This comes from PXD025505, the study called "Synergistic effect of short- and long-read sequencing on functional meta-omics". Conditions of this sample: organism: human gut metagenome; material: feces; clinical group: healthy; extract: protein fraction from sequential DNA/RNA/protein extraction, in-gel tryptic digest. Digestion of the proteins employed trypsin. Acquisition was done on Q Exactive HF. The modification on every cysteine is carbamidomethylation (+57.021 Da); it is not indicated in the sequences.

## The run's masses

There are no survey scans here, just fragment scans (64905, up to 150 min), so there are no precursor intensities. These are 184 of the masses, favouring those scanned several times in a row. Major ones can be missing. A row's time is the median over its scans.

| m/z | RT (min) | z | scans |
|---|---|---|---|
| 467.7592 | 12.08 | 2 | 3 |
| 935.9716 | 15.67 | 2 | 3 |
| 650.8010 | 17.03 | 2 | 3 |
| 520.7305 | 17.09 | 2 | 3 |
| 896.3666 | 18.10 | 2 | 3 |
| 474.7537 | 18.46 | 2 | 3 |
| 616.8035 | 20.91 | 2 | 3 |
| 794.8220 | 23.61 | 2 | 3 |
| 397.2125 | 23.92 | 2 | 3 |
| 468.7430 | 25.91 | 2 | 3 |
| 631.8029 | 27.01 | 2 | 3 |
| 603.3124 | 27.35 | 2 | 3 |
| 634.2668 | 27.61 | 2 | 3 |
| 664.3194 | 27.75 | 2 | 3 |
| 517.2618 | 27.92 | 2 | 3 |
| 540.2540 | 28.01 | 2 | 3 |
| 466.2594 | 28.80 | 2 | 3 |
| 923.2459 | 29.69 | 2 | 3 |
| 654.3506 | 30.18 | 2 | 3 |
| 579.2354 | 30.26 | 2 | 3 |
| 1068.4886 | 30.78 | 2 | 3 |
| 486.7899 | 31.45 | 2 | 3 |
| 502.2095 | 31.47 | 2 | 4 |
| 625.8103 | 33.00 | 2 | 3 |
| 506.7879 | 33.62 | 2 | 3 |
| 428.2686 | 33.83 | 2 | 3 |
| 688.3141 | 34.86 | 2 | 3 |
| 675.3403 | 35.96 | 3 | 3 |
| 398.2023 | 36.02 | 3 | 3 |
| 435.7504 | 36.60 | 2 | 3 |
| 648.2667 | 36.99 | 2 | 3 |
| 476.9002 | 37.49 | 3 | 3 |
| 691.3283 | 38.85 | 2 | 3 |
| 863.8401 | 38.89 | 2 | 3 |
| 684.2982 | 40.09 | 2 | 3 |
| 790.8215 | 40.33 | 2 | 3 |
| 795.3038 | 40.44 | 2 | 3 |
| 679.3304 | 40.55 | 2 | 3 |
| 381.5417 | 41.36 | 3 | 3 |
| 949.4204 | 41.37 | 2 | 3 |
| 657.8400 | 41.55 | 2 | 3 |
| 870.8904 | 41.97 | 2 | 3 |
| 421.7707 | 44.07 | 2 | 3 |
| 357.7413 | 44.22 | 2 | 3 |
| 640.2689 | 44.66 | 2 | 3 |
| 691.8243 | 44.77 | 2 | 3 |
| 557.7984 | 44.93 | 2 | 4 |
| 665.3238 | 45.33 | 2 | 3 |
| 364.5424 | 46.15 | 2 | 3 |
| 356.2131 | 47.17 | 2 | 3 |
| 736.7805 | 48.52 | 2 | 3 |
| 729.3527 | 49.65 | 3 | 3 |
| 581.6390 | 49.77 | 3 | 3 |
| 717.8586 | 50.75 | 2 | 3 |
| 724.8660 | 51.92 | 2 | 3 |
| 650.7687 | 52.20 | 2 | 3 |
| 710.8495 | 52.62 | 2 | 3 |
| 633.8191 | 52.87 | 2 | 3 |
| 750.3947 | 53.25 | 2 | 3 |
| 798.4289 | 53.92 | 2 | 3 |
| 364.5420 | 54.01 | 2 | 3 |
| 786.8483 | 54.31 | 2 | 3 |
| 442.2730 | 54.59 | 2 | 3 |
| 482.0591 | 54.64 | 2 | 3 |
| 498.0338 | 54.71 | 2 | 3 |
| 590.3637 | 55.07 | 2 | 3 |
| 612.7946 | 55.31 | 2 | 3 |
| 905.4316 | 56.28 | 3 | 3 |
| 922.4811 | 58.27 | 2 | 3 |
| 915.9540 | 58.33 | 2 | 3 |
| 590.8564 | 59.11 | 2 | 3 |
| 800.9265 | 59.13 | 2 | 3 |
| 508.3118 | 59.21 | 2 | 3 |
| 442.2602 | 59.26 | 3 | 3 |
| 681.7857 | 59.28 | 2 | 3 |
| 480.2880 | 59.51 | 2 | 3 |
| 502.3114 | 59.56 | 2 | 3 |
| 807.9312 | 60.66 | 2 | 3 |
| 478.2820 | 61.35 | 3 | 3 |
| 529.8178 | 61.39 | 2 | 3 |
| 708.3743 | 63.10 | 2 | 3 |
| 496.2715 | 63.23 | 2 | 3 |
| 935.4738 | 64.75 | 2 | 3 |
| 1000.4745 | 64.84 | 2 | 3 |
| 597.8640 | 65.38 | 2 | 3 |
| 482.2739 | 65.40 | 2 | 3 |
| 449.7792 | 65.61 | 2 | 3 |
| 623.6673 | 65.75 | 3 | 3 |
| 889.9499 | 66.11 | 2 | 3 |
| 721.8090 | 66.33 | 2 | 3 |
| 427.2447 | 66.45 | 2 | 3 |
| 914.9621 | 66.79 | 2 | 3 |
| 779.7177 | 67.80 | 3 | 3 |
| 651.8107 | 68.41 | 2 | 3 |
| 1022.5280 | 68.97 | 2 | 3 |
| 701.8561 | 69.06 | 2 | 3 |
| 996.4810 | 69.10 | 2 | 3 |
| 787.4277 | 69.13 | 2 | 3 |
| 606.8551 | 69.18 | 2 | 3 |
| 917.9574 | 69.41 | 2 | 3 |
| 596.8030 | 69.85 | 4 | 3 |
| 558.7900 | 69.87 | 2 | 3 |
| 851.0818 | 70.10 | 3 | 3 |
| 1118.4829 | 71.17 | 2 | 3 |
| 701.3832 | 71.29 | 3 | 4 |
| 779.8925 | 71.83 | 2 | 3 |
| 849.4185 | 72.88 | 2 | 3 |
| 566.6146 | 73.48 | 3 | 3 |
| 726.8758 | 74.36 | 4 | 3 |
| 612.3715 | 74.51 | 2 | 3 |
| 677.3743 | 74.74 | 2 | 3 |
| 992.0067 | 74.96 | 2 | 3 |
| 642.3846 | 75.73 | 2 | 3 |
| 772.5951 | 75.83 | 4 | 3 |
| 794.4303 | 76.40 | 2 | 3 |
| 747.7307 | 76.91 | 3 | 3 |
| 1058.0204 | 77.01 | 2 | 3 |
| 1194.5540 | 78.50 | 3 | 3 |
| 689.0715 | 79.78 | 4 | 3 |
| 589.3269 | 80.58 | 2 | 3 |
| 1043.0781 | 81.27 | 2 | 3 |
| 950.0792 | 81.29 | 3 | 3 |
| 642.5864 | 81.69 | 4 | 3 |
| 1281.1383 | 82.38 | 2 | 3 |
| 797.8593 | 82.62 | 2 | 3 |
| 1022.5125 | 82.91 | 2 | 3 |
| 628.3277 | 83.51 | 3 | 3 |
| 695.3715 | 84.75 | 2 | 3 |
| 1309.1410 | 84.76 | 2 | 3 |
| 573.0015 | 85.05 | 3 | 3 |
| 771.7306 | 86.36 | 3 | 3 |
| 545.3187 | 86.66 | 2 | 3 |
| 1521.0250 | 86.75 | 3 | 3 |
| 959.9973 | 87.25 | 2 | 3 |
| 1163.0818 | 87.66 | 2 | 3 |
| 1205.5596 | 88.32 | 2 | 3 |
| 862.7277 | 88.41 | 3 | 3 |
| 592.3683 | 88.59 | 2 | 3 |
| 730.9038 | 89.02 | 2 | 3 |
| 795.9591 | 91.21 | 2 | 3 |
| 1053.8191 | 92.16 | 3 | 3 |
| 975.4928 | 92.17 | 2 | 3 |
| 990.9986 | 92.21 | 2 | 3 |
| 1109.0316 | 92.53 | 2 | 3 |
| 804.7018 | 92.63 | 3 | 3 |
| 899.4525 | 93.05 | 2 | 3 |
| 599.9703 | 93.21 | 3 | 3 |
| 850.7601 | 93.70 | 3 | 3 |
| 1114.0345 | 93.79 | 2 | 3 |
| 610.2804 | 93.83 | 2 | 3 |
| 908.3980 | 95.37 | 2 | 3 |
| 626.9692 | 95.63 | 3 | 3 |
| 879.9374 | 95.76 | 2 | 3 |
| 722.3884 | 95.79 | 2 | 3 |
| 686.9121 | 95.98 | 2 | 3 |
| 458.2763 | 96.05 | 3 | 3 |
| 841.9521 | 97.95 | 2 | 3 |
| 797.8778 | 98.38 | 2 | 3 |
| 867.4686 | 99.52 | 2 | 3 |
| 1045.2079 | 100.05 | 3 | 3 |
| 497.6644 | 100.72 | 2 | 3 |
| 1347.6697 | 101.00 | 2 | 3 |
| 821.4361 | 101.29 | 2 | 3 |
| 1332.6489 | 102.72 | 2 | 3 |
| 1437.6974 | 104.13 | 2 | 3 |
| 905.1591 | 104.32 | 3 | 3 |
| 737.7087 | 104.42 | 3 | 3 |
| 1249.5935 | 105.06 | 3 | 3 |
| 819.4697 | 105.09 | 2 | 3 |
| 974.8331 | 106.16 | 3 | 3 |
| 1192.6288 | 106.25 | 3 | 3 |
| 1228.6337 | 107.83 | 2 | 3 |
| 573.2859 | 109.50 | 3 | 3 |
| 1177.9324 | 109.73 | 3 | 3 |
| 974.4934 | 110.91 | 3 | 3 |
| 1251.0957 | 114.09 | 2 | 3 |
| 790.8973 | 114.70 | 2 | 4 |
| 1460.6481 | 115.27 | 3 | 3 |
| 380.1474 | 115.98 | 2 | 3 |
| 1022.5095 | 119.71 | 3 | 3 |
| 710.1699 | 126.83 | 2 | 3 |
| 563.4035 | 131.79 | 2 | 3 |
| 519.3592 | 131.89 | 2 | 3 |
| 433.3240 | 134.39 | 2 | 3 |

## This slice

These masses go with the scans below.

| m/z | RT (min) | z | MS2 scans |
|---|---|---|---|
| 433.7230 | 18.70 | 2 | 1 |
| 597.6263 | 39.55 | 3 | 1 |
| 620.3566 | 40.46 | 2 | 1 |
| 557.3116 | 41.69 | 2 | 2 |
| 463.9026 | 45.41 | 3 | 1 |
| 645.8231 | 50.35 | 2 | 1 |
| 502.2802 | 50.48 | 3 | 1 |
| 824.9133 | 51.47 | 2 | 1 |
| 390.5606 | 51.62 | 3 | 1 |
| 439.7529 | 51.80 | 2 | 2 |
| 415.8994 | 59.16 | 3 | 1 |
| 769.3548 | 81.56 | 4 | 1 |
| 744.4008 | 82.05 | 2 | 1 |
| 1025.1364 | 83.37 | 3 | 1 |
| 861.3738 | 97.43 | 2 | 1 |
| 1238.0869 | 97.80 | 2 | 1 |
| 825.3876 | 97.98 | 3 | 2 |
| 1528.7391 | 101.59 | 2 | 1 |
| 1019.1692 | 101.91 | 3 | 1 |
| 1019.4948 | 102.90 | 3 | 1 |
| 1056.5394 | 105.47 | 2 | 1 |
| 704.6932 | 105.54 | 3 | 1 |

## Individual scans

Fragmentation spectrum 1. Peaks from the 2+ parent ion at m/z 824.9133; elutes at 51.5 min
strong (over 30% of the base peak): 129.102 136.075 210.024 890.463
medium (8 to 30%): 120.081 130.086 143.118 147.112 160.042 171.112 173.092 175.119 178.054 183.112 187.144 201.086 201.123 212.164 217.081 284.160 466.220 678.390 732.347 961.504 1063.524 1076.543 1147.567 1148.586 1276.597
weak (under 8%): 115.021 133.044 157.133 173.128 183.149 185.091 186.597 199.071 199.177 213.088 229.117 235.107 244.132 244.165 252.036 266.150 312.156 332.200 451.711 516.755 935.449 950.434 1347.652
Annotation: 175.119 -> y(1); 678.390 -> y(5); 890.463 -> y(7); 961.504 -> y(8); 1076.543 -> y(9); 1147.567 -> y(10); 1276.597 -> y(11); 1347.652 -> y(12); 201.123 -> b(2); 183.112 -> b(2)-H2O; 284.160 -> b(3)-H2O; 173.128 -> a(2); 136.075 -> immonium Y
Leading candidate: VTTAEADAPDYVLQR
Match confidence: firm
Runners-up: none close

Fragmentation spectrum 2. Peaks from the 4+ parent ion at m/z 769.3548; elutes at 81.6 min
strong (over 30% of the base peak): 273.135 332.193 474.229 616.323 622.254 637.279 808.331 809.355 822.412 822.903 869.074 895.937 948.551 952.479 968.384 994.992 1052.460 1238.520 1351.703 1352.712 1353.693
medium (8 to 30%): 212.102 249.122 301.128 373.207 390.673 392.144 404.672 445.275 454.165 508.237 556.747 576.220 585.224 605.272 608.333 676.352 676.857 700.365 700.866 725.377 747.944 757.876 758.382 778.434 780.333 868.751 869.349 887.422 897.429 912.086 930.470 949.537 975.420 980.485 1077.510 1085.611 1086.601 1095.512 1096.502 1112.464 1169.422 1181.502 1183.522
Annotation: 332.193 -> y(3); 445.275 -> y(4); 608.333 -> y(5); 778.434 -> y(7); 948.551 -> y(9); 1085.611 -> y(10); 700.365 -> y(13)++; 757.876 -> y(14)++; 822.412 -> y(15)++; 895.937 -> y(16)++; 952.479 -> y(17)++; 454.165 -> b(5); 622.254 -> b(7); 808.331 -> b(8); 404.672 -> b(8)++; 968.384 -> b(9); 1169.422 -> b(11); 585.224 -> b(11)++; 887.422 -> y(16)-NH3++; 576.220 -> b(11)-H2O++; 392.144 -> int(FED); 700.866 -> y(13)++ isotope; 758.382 -> y(14)++ isotope
Leading candidate: DSGHGPAWCNSLFEDNAEHGLGLYLGQK via the M+2 peak
Match confidence: tentative
Runners-up: DSGHGPAWCNSLFEDNAEHGLGLYIGQK via the M+2 peak (tentative)
The I/L forms fit the peaks equally well.

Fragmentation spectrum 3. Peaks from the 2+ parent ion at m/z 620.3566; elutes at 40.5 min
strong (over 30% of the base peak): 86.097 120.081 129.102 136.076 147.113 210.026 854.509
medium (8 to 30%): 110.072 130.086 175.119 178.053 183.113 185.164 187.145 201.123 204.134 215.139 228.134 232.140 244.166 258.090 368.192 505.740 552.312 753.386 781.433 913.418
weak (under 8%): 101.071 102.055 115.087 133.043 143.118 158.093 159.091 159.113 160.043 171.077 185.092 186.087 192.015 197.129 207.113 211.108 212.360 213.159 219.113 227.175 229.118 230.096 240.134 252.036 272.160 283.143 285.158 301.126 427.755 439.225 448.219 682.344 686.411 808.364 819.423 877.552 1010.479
Annotation: 147.113 -> y(1); 204.134 -> y(2); 686.411 -> y(7); 854.509 -> y(9); 427.755 -> y(9)++; 228.134 -> b(2); 285.158 -> b(3); 753.386 -> b(8); 129.102 -> y(1)-H2O; 130.086 -> y(1)-NH3; 211.108 -> b(2)-NH3; 368.192 -> b(4)-H2O; 240.134 -> int(PAA); 552.312 -> int(PAAQAL); 86.097 -> immonium L/I; 101.071 -> immonium Q
Leading candidate: LNGTPAAQALVGK
Match confidence: firm
Runners-up: none close

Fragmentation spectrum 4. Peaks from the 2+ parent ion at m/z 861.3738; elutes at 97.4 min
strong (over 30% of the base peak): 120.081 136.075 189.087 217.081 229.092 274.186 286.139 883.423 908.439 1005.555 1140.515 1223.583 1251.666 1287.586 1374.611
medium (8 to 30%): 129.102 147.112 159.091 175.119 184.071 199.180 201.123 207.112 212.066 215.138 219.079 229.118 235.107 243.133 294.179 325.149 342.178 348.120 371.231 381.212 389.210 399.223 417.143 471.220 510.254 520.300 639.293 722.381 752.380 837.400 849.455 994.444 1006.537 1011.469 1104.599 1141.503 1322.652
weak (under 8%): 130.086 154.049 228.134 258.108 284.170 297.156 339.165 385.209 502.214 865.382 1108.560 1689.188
Annotation: 147.112 -> y(1); 294.179 -> y(2); 381.212 -> y(3); 510.254 -> y(4); 639.293 -> y(5); 752.380 -> y(6); 883.423 -> y(7); 1011.469 -> y(8); 1140.515 -> y(9); 1287.586 -> y(10); 1374.611 -> y(11); 217.081 -> b(2); 348.120 -> b(3); 129.102 -> y(1)-H2O; 130.086 -> y(1)-NH3; 994.444 -> y(8)-NH3; 417.143 -> b(4)-H2O; 189.087 -> a(2); 207.112 -> int(SF-CO); 215.138 -> int(LE-CO); 219.079 -> int(MS); 235.107 -> int(SF); 243.133 -> int(LE); 258.108 -> int(EQ); 120.081 -> immonium F
Leading candidate: SEMSFEQMLEESFK
Match confidence: firm
Runners-up: none close

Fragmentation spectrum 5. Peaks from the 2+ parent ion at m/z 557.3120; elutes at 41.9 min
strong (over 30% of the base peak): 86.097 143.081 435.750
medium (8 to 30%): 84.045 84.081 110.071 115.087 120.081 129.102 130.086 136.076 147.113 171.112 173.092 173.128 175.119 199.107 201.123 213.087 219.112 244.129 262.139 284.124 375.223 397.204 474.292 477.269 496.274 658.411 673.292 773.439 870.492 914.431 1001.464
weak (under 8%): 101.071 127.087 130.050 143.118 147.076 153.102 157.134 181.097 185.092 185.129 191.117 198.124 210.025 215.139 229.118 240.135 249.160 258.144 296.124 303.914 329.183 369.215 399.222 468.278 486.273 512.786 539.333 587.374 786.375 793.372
Annotation: 147.113 -> y(1); 262.139 -> y(2); 375.223 -> y(3); 474.292 -> y(4); 587.374 -> y(5); 658.411 -> y(6); 773.439 -> y(7); 870.492 -> y(8); 435.750 -> y(8)++; 486.273 -> y(9)++; 143.081 -> b(2); 244.129 -> b(3); 129.102 -> y(1)-H2O; 130.086 -> y(1)-NH3; 477.269 -> y(9)-H2O++; 512.786 -> y(10)-H2O++; 115.087 -> a(2); 157.134 -> int(AI-CO); 171.112 -> int(TP-CO); 173.092 -> int(AT); 181.097 -> int(TP-H2O); 185.092 -> int(PD-CO); 185.129 -> int(AI); 199.107 -> int(TP); 201.123 -> int(ID-CO); 213.087 -> int(PD); 229.118 -> int(ID); 284.124 -> int(PDA); 397.204 -> int(PDAI); 399.222 -> int(DAIV); 496.274 -> int(PDAIV); 84.081 -> immonium K-NH3; 86.097 -> immonium L/I
Leading candidate: AATPDAIVIDK
Match confidence: firm
Runners-up: none close

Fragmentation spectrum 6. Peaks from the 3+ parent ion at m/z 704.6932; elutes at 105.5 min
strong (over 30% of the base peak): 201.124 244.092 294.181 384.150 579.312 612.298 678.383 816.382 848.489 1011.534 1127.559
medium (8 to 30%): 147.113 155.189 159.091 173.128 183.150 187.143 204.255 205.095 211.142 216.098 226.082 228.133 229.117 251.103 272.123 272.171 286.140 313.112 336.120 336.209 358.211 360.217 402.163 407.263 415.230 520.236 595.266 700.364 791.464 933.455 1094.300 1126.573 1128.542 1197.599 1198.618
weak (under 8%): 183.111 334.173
Annotation: 147.113 -> y(1); 294.181 -> y(2); 407.263 -> y(3); 579.312 -> y(5); 678.383 -> y(6); 791.464 -> y(7); 848.489 -> y(8); 1011.534 -> y(9); 1126.573 -> y(10); 1197.599 -> y(11); 244.092 -> b(2); 402.163 -> b(4); 612.298 -> b(6); 816.382 -> b(8); 226.082 -> b(2)-H2O; 313.112 -> b(3)-H2O; 384.150 -> b(4)-H2O; 595.266 -> b(6)-NH3; 216.098 -> a(2); 183.150 -> int(PI-CO); 201.124 -> int(DL-CO); 205.095 -> int(FG); 211.142 -> int(PI); 228.133 -> int(GVA); 229.117 -> int(DL); 272.123 -> int(VGD); 286.140 -> int(VAD); 334.173 -> int(YGI); 336.120 -> int(DYG); 358.211 -> int(PIF); 415.230 -> int(PIFG)
Leading candidate: NESAPIFGVADYGIVGDLFK
Match confidence: firm
Runners-up: none close

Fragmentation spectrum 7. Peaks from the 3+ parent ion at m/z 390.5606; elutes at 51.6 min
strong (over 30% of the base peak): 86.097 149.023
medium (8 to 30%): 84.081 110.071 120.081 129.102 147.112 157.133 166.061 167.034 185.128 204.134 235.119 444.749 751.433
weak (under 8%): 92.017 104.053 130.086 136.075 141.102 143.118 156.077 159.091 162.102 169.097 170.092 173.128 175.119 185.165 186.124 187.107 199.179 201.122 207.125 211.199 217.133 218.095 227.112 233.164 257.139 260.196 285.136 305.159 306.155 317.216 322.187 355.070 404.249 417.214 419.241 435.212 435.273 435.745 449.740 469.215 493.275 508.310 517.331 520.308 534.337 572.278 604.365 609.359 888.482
Annotation: 147.112 -> y(1); 204.134 -> y(2); 317.216 -> y(3); 404.249 -> y(4); 517.331 -> y(5); 604.365 -> y(6); 751.433 -> y(7); 444.749 -> y(8)++; 493.275 -> y(9)++; 185.128 -> b(2); 419.241 -> b(4); 129.102 -> y(1)-H2O; 130.086 -> y(1)-NH3; 186.124 -> y(2)-H2O; 187.107 -> y(2)-NH3; 435.745 -> y(8)-H2O++; 157.133 -> a(2); 141.102 -> int(AP-CO); 169.097 -> int(AP); 173.128 -> int(SI-CO); 201.122 -> int(SI); 207.125 -> int(PH-CO); 235.119 -> int(PH); 257.139 -> int(HF-CO); 285.136 -> int(HF); 306.155 -> int(APH); 469.215 -> int(PHFS); 84.081 -> immonium K-NH3; 86.097 -> immonium L/I; 110.071 -> immonium H; 120.081 -> immonium F
Leading candidate: LAPHFSISLGK
Match confidence: tentative
Runners-up: LAPHFSISIGK (tentative)
The I/L forms fit the peaks equally well.

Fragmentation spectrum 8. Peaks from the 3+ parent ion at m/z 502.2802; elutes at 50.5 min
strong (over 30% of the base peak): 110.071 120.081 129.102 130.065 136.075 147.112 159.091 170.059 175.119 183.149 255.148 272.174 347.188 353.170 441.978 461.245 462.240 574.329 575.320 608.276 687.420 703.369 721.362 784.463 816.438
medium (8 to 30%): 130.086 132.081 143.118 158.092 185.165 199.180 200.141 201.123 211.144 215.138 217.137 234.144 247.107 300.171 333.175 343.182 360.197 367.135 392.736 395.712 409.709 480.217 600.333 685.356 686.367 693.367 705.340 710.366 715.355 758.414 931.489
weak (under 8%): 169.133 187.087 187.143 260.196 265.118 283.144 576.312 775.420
Annotation: 175.119 -> y(1); 360.197 -> y(3); 461.245 -> y(4); 574.329 -> y(5); 784.463 -> y(7); 392.736 -> y(7)++; 608.276 -> b(6); 721.362 -> b(7); 409.709 -> b(8)++; 931.489 -> b(9); 158.092 -> y(1)-NH3; 693.367 -> a(7); 367.135 -> int(DHN); 480.217 -> int(IDHN); 110.071 -> immonium H
Leading candidate: GAIDHNIPLITNAR
Match confidence: firm
Runners-up: none close

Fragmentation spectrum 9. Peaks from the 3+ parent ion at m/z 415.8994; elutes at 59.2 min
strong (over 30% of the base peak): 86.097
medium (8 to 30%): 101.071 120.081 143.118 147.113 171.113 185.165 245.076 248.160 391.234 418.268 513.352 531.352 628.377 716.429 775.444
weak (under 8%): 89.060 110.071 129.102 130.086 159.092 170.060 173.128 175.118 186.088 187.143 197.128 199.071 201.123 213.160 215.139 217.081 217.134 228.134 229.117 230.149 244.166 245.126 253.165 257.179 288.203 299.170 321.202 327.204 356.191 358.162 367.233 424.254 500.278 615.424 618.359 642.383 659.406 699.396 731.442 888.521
Annotation: 147.113 -> y(1); 244.166 -> y(2); 513.352 -> y(4); 257.179 -> y(4)++; 628.377 -> y(5); 775.444 -> y(6); 888.521 -> y(7); 229.117 -> b(2); 358.162 -> b(3); 129.102 -> y(1)-H2O; 130.086 -> y(1)-NH3; 500.278 -> y(8)-H2O++; 201.123 -> a(2); 217.081 -> int(DE-CO); 245.076 -> int(DE); 86.097 -> immonium L/I; 120.081 -> immonium F
Leading candidate: IDELFDLRPK
Match confidence: firm
Runners-up: none close

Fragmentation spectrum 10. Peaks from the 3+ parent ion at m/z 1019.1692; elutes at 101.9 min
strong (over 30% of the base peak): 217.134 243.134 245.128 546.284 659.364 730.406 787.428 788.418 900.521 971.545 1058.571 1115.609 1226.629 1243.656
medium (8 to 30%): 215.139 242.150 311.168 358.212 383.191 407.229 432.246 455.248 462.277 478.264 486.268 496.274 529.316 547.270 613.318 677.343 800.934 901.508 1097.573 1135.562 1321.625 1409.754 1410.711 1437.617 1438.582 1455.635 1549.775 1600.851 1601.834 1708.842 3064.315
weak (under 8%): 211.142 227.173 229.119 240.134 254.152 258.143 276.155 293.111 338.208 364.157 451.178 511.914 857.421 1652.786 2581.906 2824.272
Annotation: 276.155 -> y(2); 432.246 -> y(4); 546.284 -> y(5); 659.364 -> y(6); 730.406 -> y(7); 787.428 -> y(8); 900.521 -> y(9); 971.545 -> y(10); 486.268 -> y(10)++; 1058.571 -> y(11); 1115.609 -> y(12); 1243.656 -> y(13); 1600.851 -> y(16); 800.934 -> y(16)++; 243.134 -> b(2); 677.343 -> b(6); 1455.635 -> b(13); 258.143 -> y(2)-H2O; 1097.573 -> y(12)-H2O; 1226.629 -> y(13)-NH3; 613.318 -> y(13)-H2O++; 338.208 -> b(3)-H2O; 496.274 -> b(5)-H2O; 1437.617 -> b(13)-H2O; 1438.582 -> b(13)-NH3; 215.139 -> a(2); 217.134 -> int(PF-CO); 227.173 -> int(LL); 229.119 -> int(VE); 242.150 -> int(IQ); 245.128 -> int(PF); 293.111 -> int(YE); 358.212 -> int(PFI); 451.178 -> int(SAYE)
Leading candidate: ELLSAYEFDGDNTPFIQGSALGALNGVEK
Match confidence: firm
Runners-up: none close

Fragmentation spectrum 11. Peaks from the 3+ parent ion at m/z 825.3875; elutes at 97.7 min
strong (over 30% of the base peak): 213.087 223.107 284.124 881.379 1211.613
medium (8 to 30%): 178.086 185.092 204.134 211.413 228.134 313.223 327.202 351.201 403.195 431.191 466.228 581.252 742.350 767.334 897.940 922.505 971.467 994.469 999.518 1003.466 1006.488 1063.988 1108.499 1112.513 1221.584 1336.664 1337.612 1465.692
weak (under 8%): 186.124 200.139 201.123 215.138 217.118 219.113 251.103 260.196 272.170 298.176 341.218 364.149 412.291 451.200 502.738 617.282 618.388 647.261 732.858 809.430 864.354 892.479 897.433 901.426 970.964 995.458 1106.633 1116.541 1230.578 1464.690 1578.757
Annotation: 204.134 -> y(2); 351.201 -> y(3); 466.228 -> y(4); 581.252 -> y(5); 767.334 -> y(6); 881.379 -> y(7); 994.469 -> y(8); 1108.499 -> y(9); 1221.584 -> y(10); 1464.690 -> y(12); 732.858 -> y(12)++; 897.433 -> y(15)++; 970.964 -> y(16)++; 1006.488 -> y(17)++; 1063.988 -> y(18)++; 1112.513 -> y(19)++; 251.103 -> b(2); 186.124 -> y(2)-H2O; 864.354 -> y(7)-NH3; 223.107 -> a(2); 185.092 -> int(PD-CO); 200.139 -> int(IN-CO); 213.087 -> int(PD); 219.113 -> int(AF); 228.134 -> int(IN); 284.124 -> int(PDA); 341.218 -> int(INI); 364.149 -> int(FTD); 431.191 -> int(PDAF); 647.261 -> int(PDAFTD); 897.940 -> y(15)++ isotope; 971.467 -> y(16)++ isotope
Leading candidate: SYPDAFTDLKDININWDDFGK
Match confidence: firm
Runners-up: none close

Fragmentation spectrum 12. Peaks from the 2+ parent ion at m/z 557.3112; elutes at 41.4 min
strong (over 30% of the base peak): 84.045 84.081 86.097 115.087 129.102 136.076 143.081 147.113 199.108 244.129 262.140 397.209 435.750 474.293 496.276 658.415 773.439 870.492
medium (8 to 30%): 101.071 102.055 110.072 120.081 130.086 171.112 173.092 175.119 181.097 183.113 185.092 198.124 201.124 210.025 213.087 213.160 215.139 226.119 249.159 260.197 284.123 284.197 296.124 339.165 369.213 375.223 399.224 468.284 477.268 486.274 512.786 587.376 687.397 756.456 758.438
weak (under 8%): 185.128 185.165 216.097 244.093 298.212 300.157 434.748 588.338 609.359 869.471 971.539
Same precursor as scan 5. The peaks in common include scan 5's y(3), y(4), y(5), y(6), y(7), y(8), y(8)++ and y(9)++.
Annotation: 147.113 -> y(1); 262.140 -> y(2); 375.223 -> y(3); 474.293 -> y(4); 587.376 -> y(5); 658.415 -> y(6); 773.439 -> y(7); 870.492 -> y(8); 435.750 -> y(8)++; 971.539 -> y(9); 486.274 -> y(9)++; 143.081 -> b(2); 244.129 -> b(3); 129.102 -> y(1)-H2O; 130.086 -> y(1)-NH3; 477.268 -> y(9)-H2O++; 512.786 -> y(10)-H2O++; 226.119 -> b(3)-H2O; 115.087 -> a(2); 171.112 -> int(TP-CO); 173.092 -> int(AT); 181.097 -> int(TP-H2O); 185.092 -> int(PD-CO); 185.128 -> int(AI); 185.165 -> int(IV-CO); 199.108 -> int(TP); 213.087 -> int(PD); 213.160 -> int(IV); 284.123 -> int(PDA); 284.197 -> int(AIV); 300.157 -> int(DAI); 397.209 -> int(PDAI); 399.224 -> int(DAIV); 496.276 -> int(PDAIV); 609.359 -> int(PDAIVI); 84.081 -> immonium K-NH3; 86.097 -> immonium L/I
Leading candidate: AATPDAIVIDK
Match confidence: firm
Runners-up: none close

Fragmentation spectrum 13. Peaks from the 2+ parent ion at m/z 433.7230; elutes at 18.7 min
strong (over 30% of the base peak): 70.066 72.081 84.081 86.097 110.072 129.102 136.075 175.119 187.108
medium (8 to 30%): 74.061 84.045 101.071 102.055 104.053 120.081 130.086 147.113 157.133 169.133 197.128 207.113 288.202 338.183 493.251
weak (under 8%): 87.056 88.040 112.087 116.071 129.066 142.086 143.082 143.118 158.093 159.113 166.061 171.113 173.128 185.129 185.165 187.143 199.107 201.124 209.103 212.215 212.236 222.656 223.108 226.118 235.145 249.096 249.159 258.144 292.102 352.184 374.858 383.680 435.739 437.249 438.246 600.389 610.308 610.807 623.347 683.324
Annotation: none made
Leading candidate: no peptide assigned

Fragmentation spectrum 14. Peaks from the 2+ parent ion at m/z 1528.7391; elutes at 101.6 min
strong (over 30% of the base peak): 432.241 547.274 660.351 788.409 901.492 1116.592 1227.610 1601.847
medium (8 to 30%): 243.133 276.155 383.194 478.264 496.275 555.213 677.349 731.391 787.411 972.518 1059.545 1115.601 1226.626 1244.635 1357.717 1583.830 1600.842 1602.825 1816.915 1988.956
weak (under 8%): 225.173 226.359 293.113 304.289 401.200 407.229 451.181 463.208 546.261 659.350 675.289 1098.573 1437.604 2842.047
Against scan 10, the neutral mass is about 0.98 Da heavier. Recurring here: scan 10's b(2), b(6), y(2) and y(4). Moved by the same mass: scan 10's y(5) to 547.274, y(6) to 660.351, y(7) to 731.391, y(8) to 788.409, y(9) to 901.492.
Annotation: 276.155 -> y(2); 432.241 -> y(4); 547.274 -> y(5); 660.351 -> y(6); 731.391 -> y(7); 788.409 -> y(8); 901.492 -> y(9); 972.518 -> y(10); 1059.545 -> y(11); 1116.592 -> y(12); 1244.635 -> y(13); 1357.717 -> y(14); 1601.847 -> y(16); 1816.915 -> y(18); 1988.956 -> y(20); 243.133 -> b(2); 677.349 -> b(6); 1098.573 -> y(12)-H2O; 1226.626 -> y(13)-H2O; 1227.610 -> y(13)-NH3; 1583.830 -> y(16)-H2O; 496.275 -> b(5)-H2O; 659.350 -> b(6)-H2O; 1437.604 -> b(13)-H2O; 293.113 -> int(YE); 451.181 -> int(SAYE)
Leading candidate: ELLSAYEFDGDNTPFIQGSALGALN(+0.98)GVEK
Match confidence: firm
Runners-up: none close

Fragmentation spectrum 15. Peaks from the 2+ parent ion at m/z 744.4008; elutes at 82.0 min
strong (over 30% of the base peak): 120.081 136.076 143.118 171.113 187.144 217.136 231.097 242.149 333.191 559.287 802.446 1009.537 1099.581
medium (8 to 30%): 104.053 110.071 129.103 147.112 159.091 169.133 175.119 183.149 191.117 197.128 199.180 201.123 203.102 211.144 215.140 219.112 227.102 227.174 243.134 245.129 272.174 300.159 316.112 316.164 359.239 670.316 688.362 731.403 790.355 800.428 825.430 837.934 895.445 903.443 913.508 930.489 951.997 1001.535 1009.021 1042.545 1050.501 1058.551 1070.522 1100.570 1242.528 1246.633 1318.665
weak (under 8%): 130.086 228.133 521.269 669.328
Annotation: 147.112 -> y(1); 333.191 -> y(2); 559.287 -> y(4); 800.428 -> y(6); 913.508 -> y(7); 1042.545 -> y(8); 1099.581 -> y(9); 1246.633 -> y(10); 171.113 -> b(2); 242.149 -> b(3); 688.362 -> b(7); 129.103 -> y(1)-H2O; 130.086 -> y(1)-NH3; 316.164 -> y(2)-NH3; 669.328 -> y(5)-H2O; 670.316 -> y(5)-NH3; 1009.537 -> b(10)-NH3; 143.118 -> a(2); 191.117 -> int(AF-CO); 199.180 -> int(IL-CO); 215.140 -> int(EI-CO); 219.112 -> int(AF); 227.102 -> int(PE); 227.174 -> int(IL); 243.134 -> int(EI); 120.081 -> immonium F; 159.091 -> immonium W
Leading candidate: AVAFGEILQPEWK
Match confidence: firm
Runners-up: none close

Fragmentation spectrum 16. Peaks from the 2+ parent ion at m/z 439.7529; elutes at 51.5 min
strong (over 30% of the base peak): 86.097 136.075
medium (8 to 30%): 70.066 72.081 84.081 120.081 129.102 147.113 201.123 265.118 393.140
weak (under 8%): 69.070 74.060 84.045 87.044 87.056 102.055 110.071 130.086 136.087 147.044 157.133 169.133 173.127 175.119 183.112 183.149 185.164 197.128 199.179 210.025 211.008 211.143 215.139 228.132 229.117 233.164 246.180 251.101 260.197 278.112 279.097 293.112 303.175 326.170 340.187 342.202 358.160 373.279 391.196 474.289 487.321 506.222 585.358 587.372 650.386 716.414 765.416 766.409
Annotation: 147.113 -> y(1); 260.197 -> y(2); 373.279 -> y(3); 487.321 -> y(4); 650.386 -> y(5); 765.416 -> y(6); 229.117 -> b(2); 506.222 -> b(4); 129.102 -> y(1)-H2O; 130.086 -> y(1)-NH3; 201.123 -> a(2); 228.132 -> int(NL); 251.101 -> int(DY-CO); 278.112 -> int(YN); 279.097 -> int(DY); 391.196 -> int(YNL); 393.140 -> int(DYN); 84.081 -> immonium K-NH3; 86.097 -> immonium L/I; 87.056 -> immonium N; 136.075 -> immonium Y
Leading candidate: IDYNLLK
Match confidence: firm
Runners-up: none close

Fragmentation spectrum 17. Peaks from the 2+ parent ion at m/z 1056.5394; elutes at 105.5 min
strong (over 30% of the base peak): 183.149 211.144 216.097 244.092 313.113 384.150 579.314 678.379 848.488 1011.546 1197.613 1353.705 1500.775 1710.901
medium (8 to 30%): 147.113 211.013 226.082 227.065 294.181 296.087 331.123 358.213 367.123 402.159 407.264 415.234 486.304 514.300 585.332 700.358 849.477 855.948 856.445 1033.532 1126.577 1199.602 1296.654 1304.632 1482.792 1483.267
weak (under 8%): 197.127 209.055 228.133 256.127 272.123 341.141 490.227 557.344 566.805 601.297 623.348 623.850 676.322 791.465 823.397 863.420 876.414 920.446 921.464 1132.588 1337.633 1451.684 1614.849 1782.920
Same neutral mass as scan 6, in a different charge state and at about the same time. Shared peaks include scan 6's y(3), y(5), y(6), y(7), y(8), y(9), y(10) and y(11).
Annotation: 147.113 -> y(1); 294.181 -> y(2); 407.264 -> y(3); 579.314 -> y(5); 678.379 -> y(6); 791.465 -> y(7); 848.488 -> y(8); 1011.546 -> y(9); 1126.577 -> y(10); 1197.613 -> y(11); 1353.705 -> y(13); 1500.775 -> y(14); 1710.901 -> y(16); 855.948 -> y(16)++; 244.092 -> b(2); 331.123 -> b(3); 402.159 -> b(4); 226.082 -> b(2)-H2O; 227.065 -> b(2)-NH3; 313.113 -> b(3)-H2O; 384.150 -> b(4)-H2O; 216.097 -> a(2); 183.149 -> int(PI-CO); 211.144 -> int(PI); 228.133 -> int(GVA); 256.127 -> int(SAP); 272.123 -> int(VGD); 358.213 -> int(PIF); 415.234 -> int(PIFG); 514.300 -> int(PIFGV); 856.445 -> y(16)++ isotope
Leading candidate: NESAPIFGVADYGIVGDLFK
Match confidence: firm
Runners-up: none close

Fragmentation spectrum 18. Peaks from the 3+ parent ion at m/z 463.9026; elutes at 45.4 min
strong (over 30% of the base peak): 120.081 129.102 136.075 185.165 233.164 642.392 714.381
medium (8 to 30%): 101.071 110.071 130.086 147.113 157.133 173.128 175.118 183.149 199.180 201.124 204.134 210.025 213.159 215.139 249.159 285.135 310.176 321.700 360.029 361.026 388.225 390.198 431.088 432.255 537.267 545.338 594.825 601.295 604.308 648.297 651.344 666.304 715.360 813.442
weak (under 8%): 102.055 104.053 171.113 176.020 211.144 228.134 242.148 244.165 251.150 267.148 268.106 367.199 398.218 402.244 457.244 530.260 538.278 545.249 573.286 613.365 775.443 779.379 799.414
Annotation: 147.113 -> y(1); 310.176 -> y(2); 457.244 -> y(3); 604.308 -> y(4); 545.249 -> b(4); 129.102 -> y(1)-H2O; 130.086 -> y(1)-NH3; 120.081 -> b(2)-H2O++; 101.071 -> immonium Q; 136.075 -> immonium Y
Leading candidate: KQQCLQFFYK
Match confidence: fair
Runners-up: none close

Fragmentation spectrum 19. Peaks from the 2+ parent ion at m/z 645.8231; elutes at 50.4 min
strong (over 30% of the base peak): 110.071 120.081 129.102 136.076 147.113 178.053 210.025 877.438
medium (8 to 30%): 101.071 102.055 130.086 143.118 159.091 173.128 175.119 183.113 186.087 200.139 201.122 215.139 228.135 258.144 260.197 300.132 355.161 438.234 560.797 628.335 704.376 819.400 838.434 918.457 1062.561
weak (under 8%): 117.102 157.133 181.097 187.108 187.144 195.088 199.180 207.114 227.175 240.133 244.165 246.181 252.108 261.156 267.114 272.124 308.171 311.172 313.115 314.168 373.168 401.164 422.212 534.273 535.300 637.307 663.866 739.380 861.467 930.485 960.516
Annotation: none made
Leading candidate: unidentified

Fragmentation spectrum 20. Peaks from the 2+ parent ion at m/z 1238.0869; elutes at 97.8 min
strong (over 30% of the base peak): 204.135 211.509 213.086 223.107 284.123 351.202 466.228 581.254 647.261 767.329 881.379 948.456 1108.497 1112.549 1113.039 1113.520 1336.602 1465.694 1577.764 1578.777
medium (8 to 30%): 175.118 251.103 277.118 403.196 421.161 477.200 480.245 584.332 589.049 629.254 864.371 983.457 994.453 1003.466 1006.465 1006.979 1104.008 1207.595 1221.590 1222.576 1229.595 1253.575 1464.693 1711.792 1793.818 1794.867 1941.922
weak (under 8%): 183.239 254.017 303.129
Annotation: 204.135 -> y(2); 351.202 -> y(3); 466.228 -> y(4); 581.254 -> y(5); 767.329 -> y(6); 881.379 -> y(7); 994.453 -> y(8); 1108.497 -> y(9); 1221.590 -> y(10); 1336.602 -> y(11); 1464.693 -> y(12); 1112.549 -> y(19)++; 251.103 -> b(2); 1253.575 -> b(11); 1104.008 -> y(19)-NH3++; 223.107 -> a(2); 213.086 -> int(PD); 284.123 -> int(PDA); 647.261 -> int(PDAFTD); 1465.694 -> y(12) isotope
Leading candidate: SYPDAFTDLKDININWDDFGK via the M+1 peak
Match confidence: good
Runners-up: SYPDAFTDLKDIN(+0.98)INWDDFGK (speculative)
Deamidation and a 13C precursor both add about 1 Da.

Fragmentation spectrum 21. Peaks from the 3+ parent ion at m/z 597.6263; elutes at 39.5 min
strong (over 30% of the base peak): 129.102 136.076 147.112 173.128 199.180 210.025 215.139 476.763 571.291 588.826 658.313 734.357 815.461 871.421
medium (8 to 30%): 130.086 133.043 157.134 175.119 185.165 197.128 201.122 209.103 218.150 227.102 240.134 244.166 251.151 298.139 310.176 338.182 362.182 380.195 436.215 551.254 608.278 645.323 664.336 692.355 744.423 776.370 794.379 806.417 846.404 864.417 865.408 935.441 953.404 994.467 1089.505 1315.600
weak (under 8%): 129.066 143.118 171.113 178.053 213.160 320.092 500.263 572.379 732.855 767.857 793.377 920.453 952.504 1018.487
Annotation: 175.119 -> y(1); 500.263 -> y(4); 571.291 -> y(5); 734.357 -> y(6); 871.421 -> y(7); 436.215 -> y(7)++; 1018.487 -> y(8); 1089.505 -> y(9); 1315.600 -> y(11); 658.313 -> y(11)++; 920.453 -> b(8); 240.134 -> b(2)-H2O; 298.139 -> int(PEA); 136.076 -> immonium Y
Leading candidate: KEAFPEAFHYANNPR
Match confidence: firm
Runners-up: none close

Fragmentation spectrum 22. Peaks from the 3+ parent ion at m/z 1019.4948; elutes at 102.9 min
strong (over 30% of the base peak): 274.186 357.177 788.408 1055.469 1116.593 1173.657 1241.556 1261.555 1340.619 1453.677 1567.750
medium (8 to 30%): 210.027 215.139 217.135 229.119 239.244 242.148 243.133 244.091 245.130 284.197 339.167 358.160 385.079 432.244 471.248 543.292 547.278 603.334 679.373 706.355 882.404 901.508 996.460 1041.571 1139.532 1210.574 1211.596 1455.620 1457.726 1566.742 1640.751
The same neutral mass as scan 14, in a different charge state. The peaks in common include that scan's b(2), y(4), y(5), y(8), y(9) and y(12).
Annotation: 432.244 -> y(4); 547.278 -> y(5); 788.408 -> y(8); 901.508 -> y(9); 1116.593 -> y(12); 679.373 -> y(14)++; 243.133 -> b(2); 1455.620 -> b(13); 1041.571 -> y(11)-H2O; 215.139 -> a(2)
Leading candidate: ELLSAYEFDGDNTPFIQGSALGALN(+0.98)GVEK
Match confidence: fair
Runners-up: none close

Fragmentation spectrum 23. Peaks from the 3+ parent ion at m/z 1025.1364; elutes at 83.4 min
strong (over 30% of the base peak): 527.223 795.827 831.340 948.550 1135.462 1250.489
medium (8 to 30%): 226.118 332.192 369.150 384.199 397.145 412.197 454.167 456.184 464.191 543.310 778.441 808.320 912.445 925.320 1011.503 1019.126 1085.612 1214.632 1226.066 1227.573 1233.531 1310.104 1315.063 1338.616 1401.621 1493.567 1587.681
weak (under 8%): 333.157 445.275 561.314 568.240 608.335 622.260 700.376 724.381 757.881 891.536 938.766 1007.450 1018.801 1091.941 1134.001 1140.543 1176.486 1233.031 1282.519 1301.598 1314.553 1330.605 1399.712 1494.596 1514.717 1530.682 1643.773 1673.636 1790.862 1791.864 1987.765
Annotation: 332.192 -> y(3); 445.275 -> y(4); 608.335 -> y(5); 778.441 -> y(7); 891.536 -> y(8); 948.550 -> y(9); 1085.612 -> y(10); 543.310 -> y(10)++; 1214.632 -> y(11); 1399.712 -> y(13); 700.376 -> y(13)++; 757.881 -> y(14)++; 1643.773 -> y(15); 1790.862 -> y(16); 1226.066 -> y(21)++; 1310.104 -> y(23)++; 1338.616 -> y(24)++; 397.145 -> b(4); 454.167 -> b(5); 622.260 -> b(7); 1282.519 -> b(12); 1673.636 -> b(15); 1987.765 -> b(18); 1176.486 -> b(22)++; 1233.031 -> b(23)++; 1314.553 -> b(24)++; 1301.598 -> y(23)-NH3++; 369.150 -> a(4); 1018.801 -> prec-H2O+++; 1019.126 -> prec-NH3+++; 226.118 -> int(GPA); 412.197 -> int(GPAW); 1233.531 -> b(23)++ isotope; 1315.063 -> b(24)++ isotope; 1791.864 -> y(16) isotope
Leading candidate: DSGHGPAWCNSLFEDNAEHGLGLYLGQK via the M+1 peak
Match confidence: tentative
Runners-up: DSGHGPAWCNSLFEDNAEHGLGLYIGQK via the M+1 peak (tentative)
The I/L forms fit the peaks equally well.

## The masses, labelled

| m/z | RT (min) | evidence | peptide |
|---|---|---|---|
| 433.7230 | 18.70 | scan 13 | not assigned |
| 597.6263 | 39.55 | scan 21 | KEAFPEAFHYANNPR |
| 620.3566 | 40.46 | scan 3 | LNGTPAAQALVGK |
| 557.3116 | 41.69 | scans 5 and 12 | AATPDAIVIDK |
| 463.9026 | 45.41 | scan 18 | KQQCLQFFYK (uncertain) |
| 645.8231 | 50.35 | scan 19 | not assigned |
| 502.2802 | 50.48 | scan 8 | GAIDHNIPLITNAR |
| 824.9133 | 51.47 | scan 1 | VTTAEADAPDYVLQR |
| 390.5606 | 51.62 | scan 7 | LAPHFSISLGK (I or L uncertain) |
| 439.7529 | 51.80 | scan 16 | IDYNLLK |
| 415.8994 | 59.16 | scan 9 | IDELFDLRPK |
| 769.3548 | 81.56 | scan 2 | DSGHGPAWCNSLFEDNAEHGLGLYLGQK via the M+2 peak (I or L uncertain) |
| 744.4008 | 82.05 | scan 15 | AVAFGEILQPEWK |
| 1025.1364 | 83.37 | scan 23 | DSGHGPAWCNSLFEDNAEHGLGLYLGQK via the M+1 peak (I or L uncertain) |
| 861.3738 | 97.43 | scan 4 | SEMSFEQMLEESFK |
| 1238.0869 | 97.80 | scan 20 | SYPDAFTDLKDININWDDFGK via the M+1 peak |
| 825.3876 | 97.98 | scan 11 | SYPDAFTDLKDININWDDFGK |
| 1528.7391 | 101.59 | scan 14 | ELLSAYEFDGDNTPFIQGSALGALN(+0.98)GVEK |
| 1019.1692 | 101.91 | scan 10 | ELLSAYEFDGDNTPFIQGSALGALNGVEK |
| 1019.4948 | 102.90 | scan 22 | ELLSAYEFDGDNTPFIQGSALGALN(+0.98)GVEK (uncertain) |
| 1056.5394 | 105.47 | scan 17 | NESAPIFGVADYGIVGDLFK |
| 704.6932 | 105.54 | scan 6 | NESAPIFGVADYGIVGDLFK |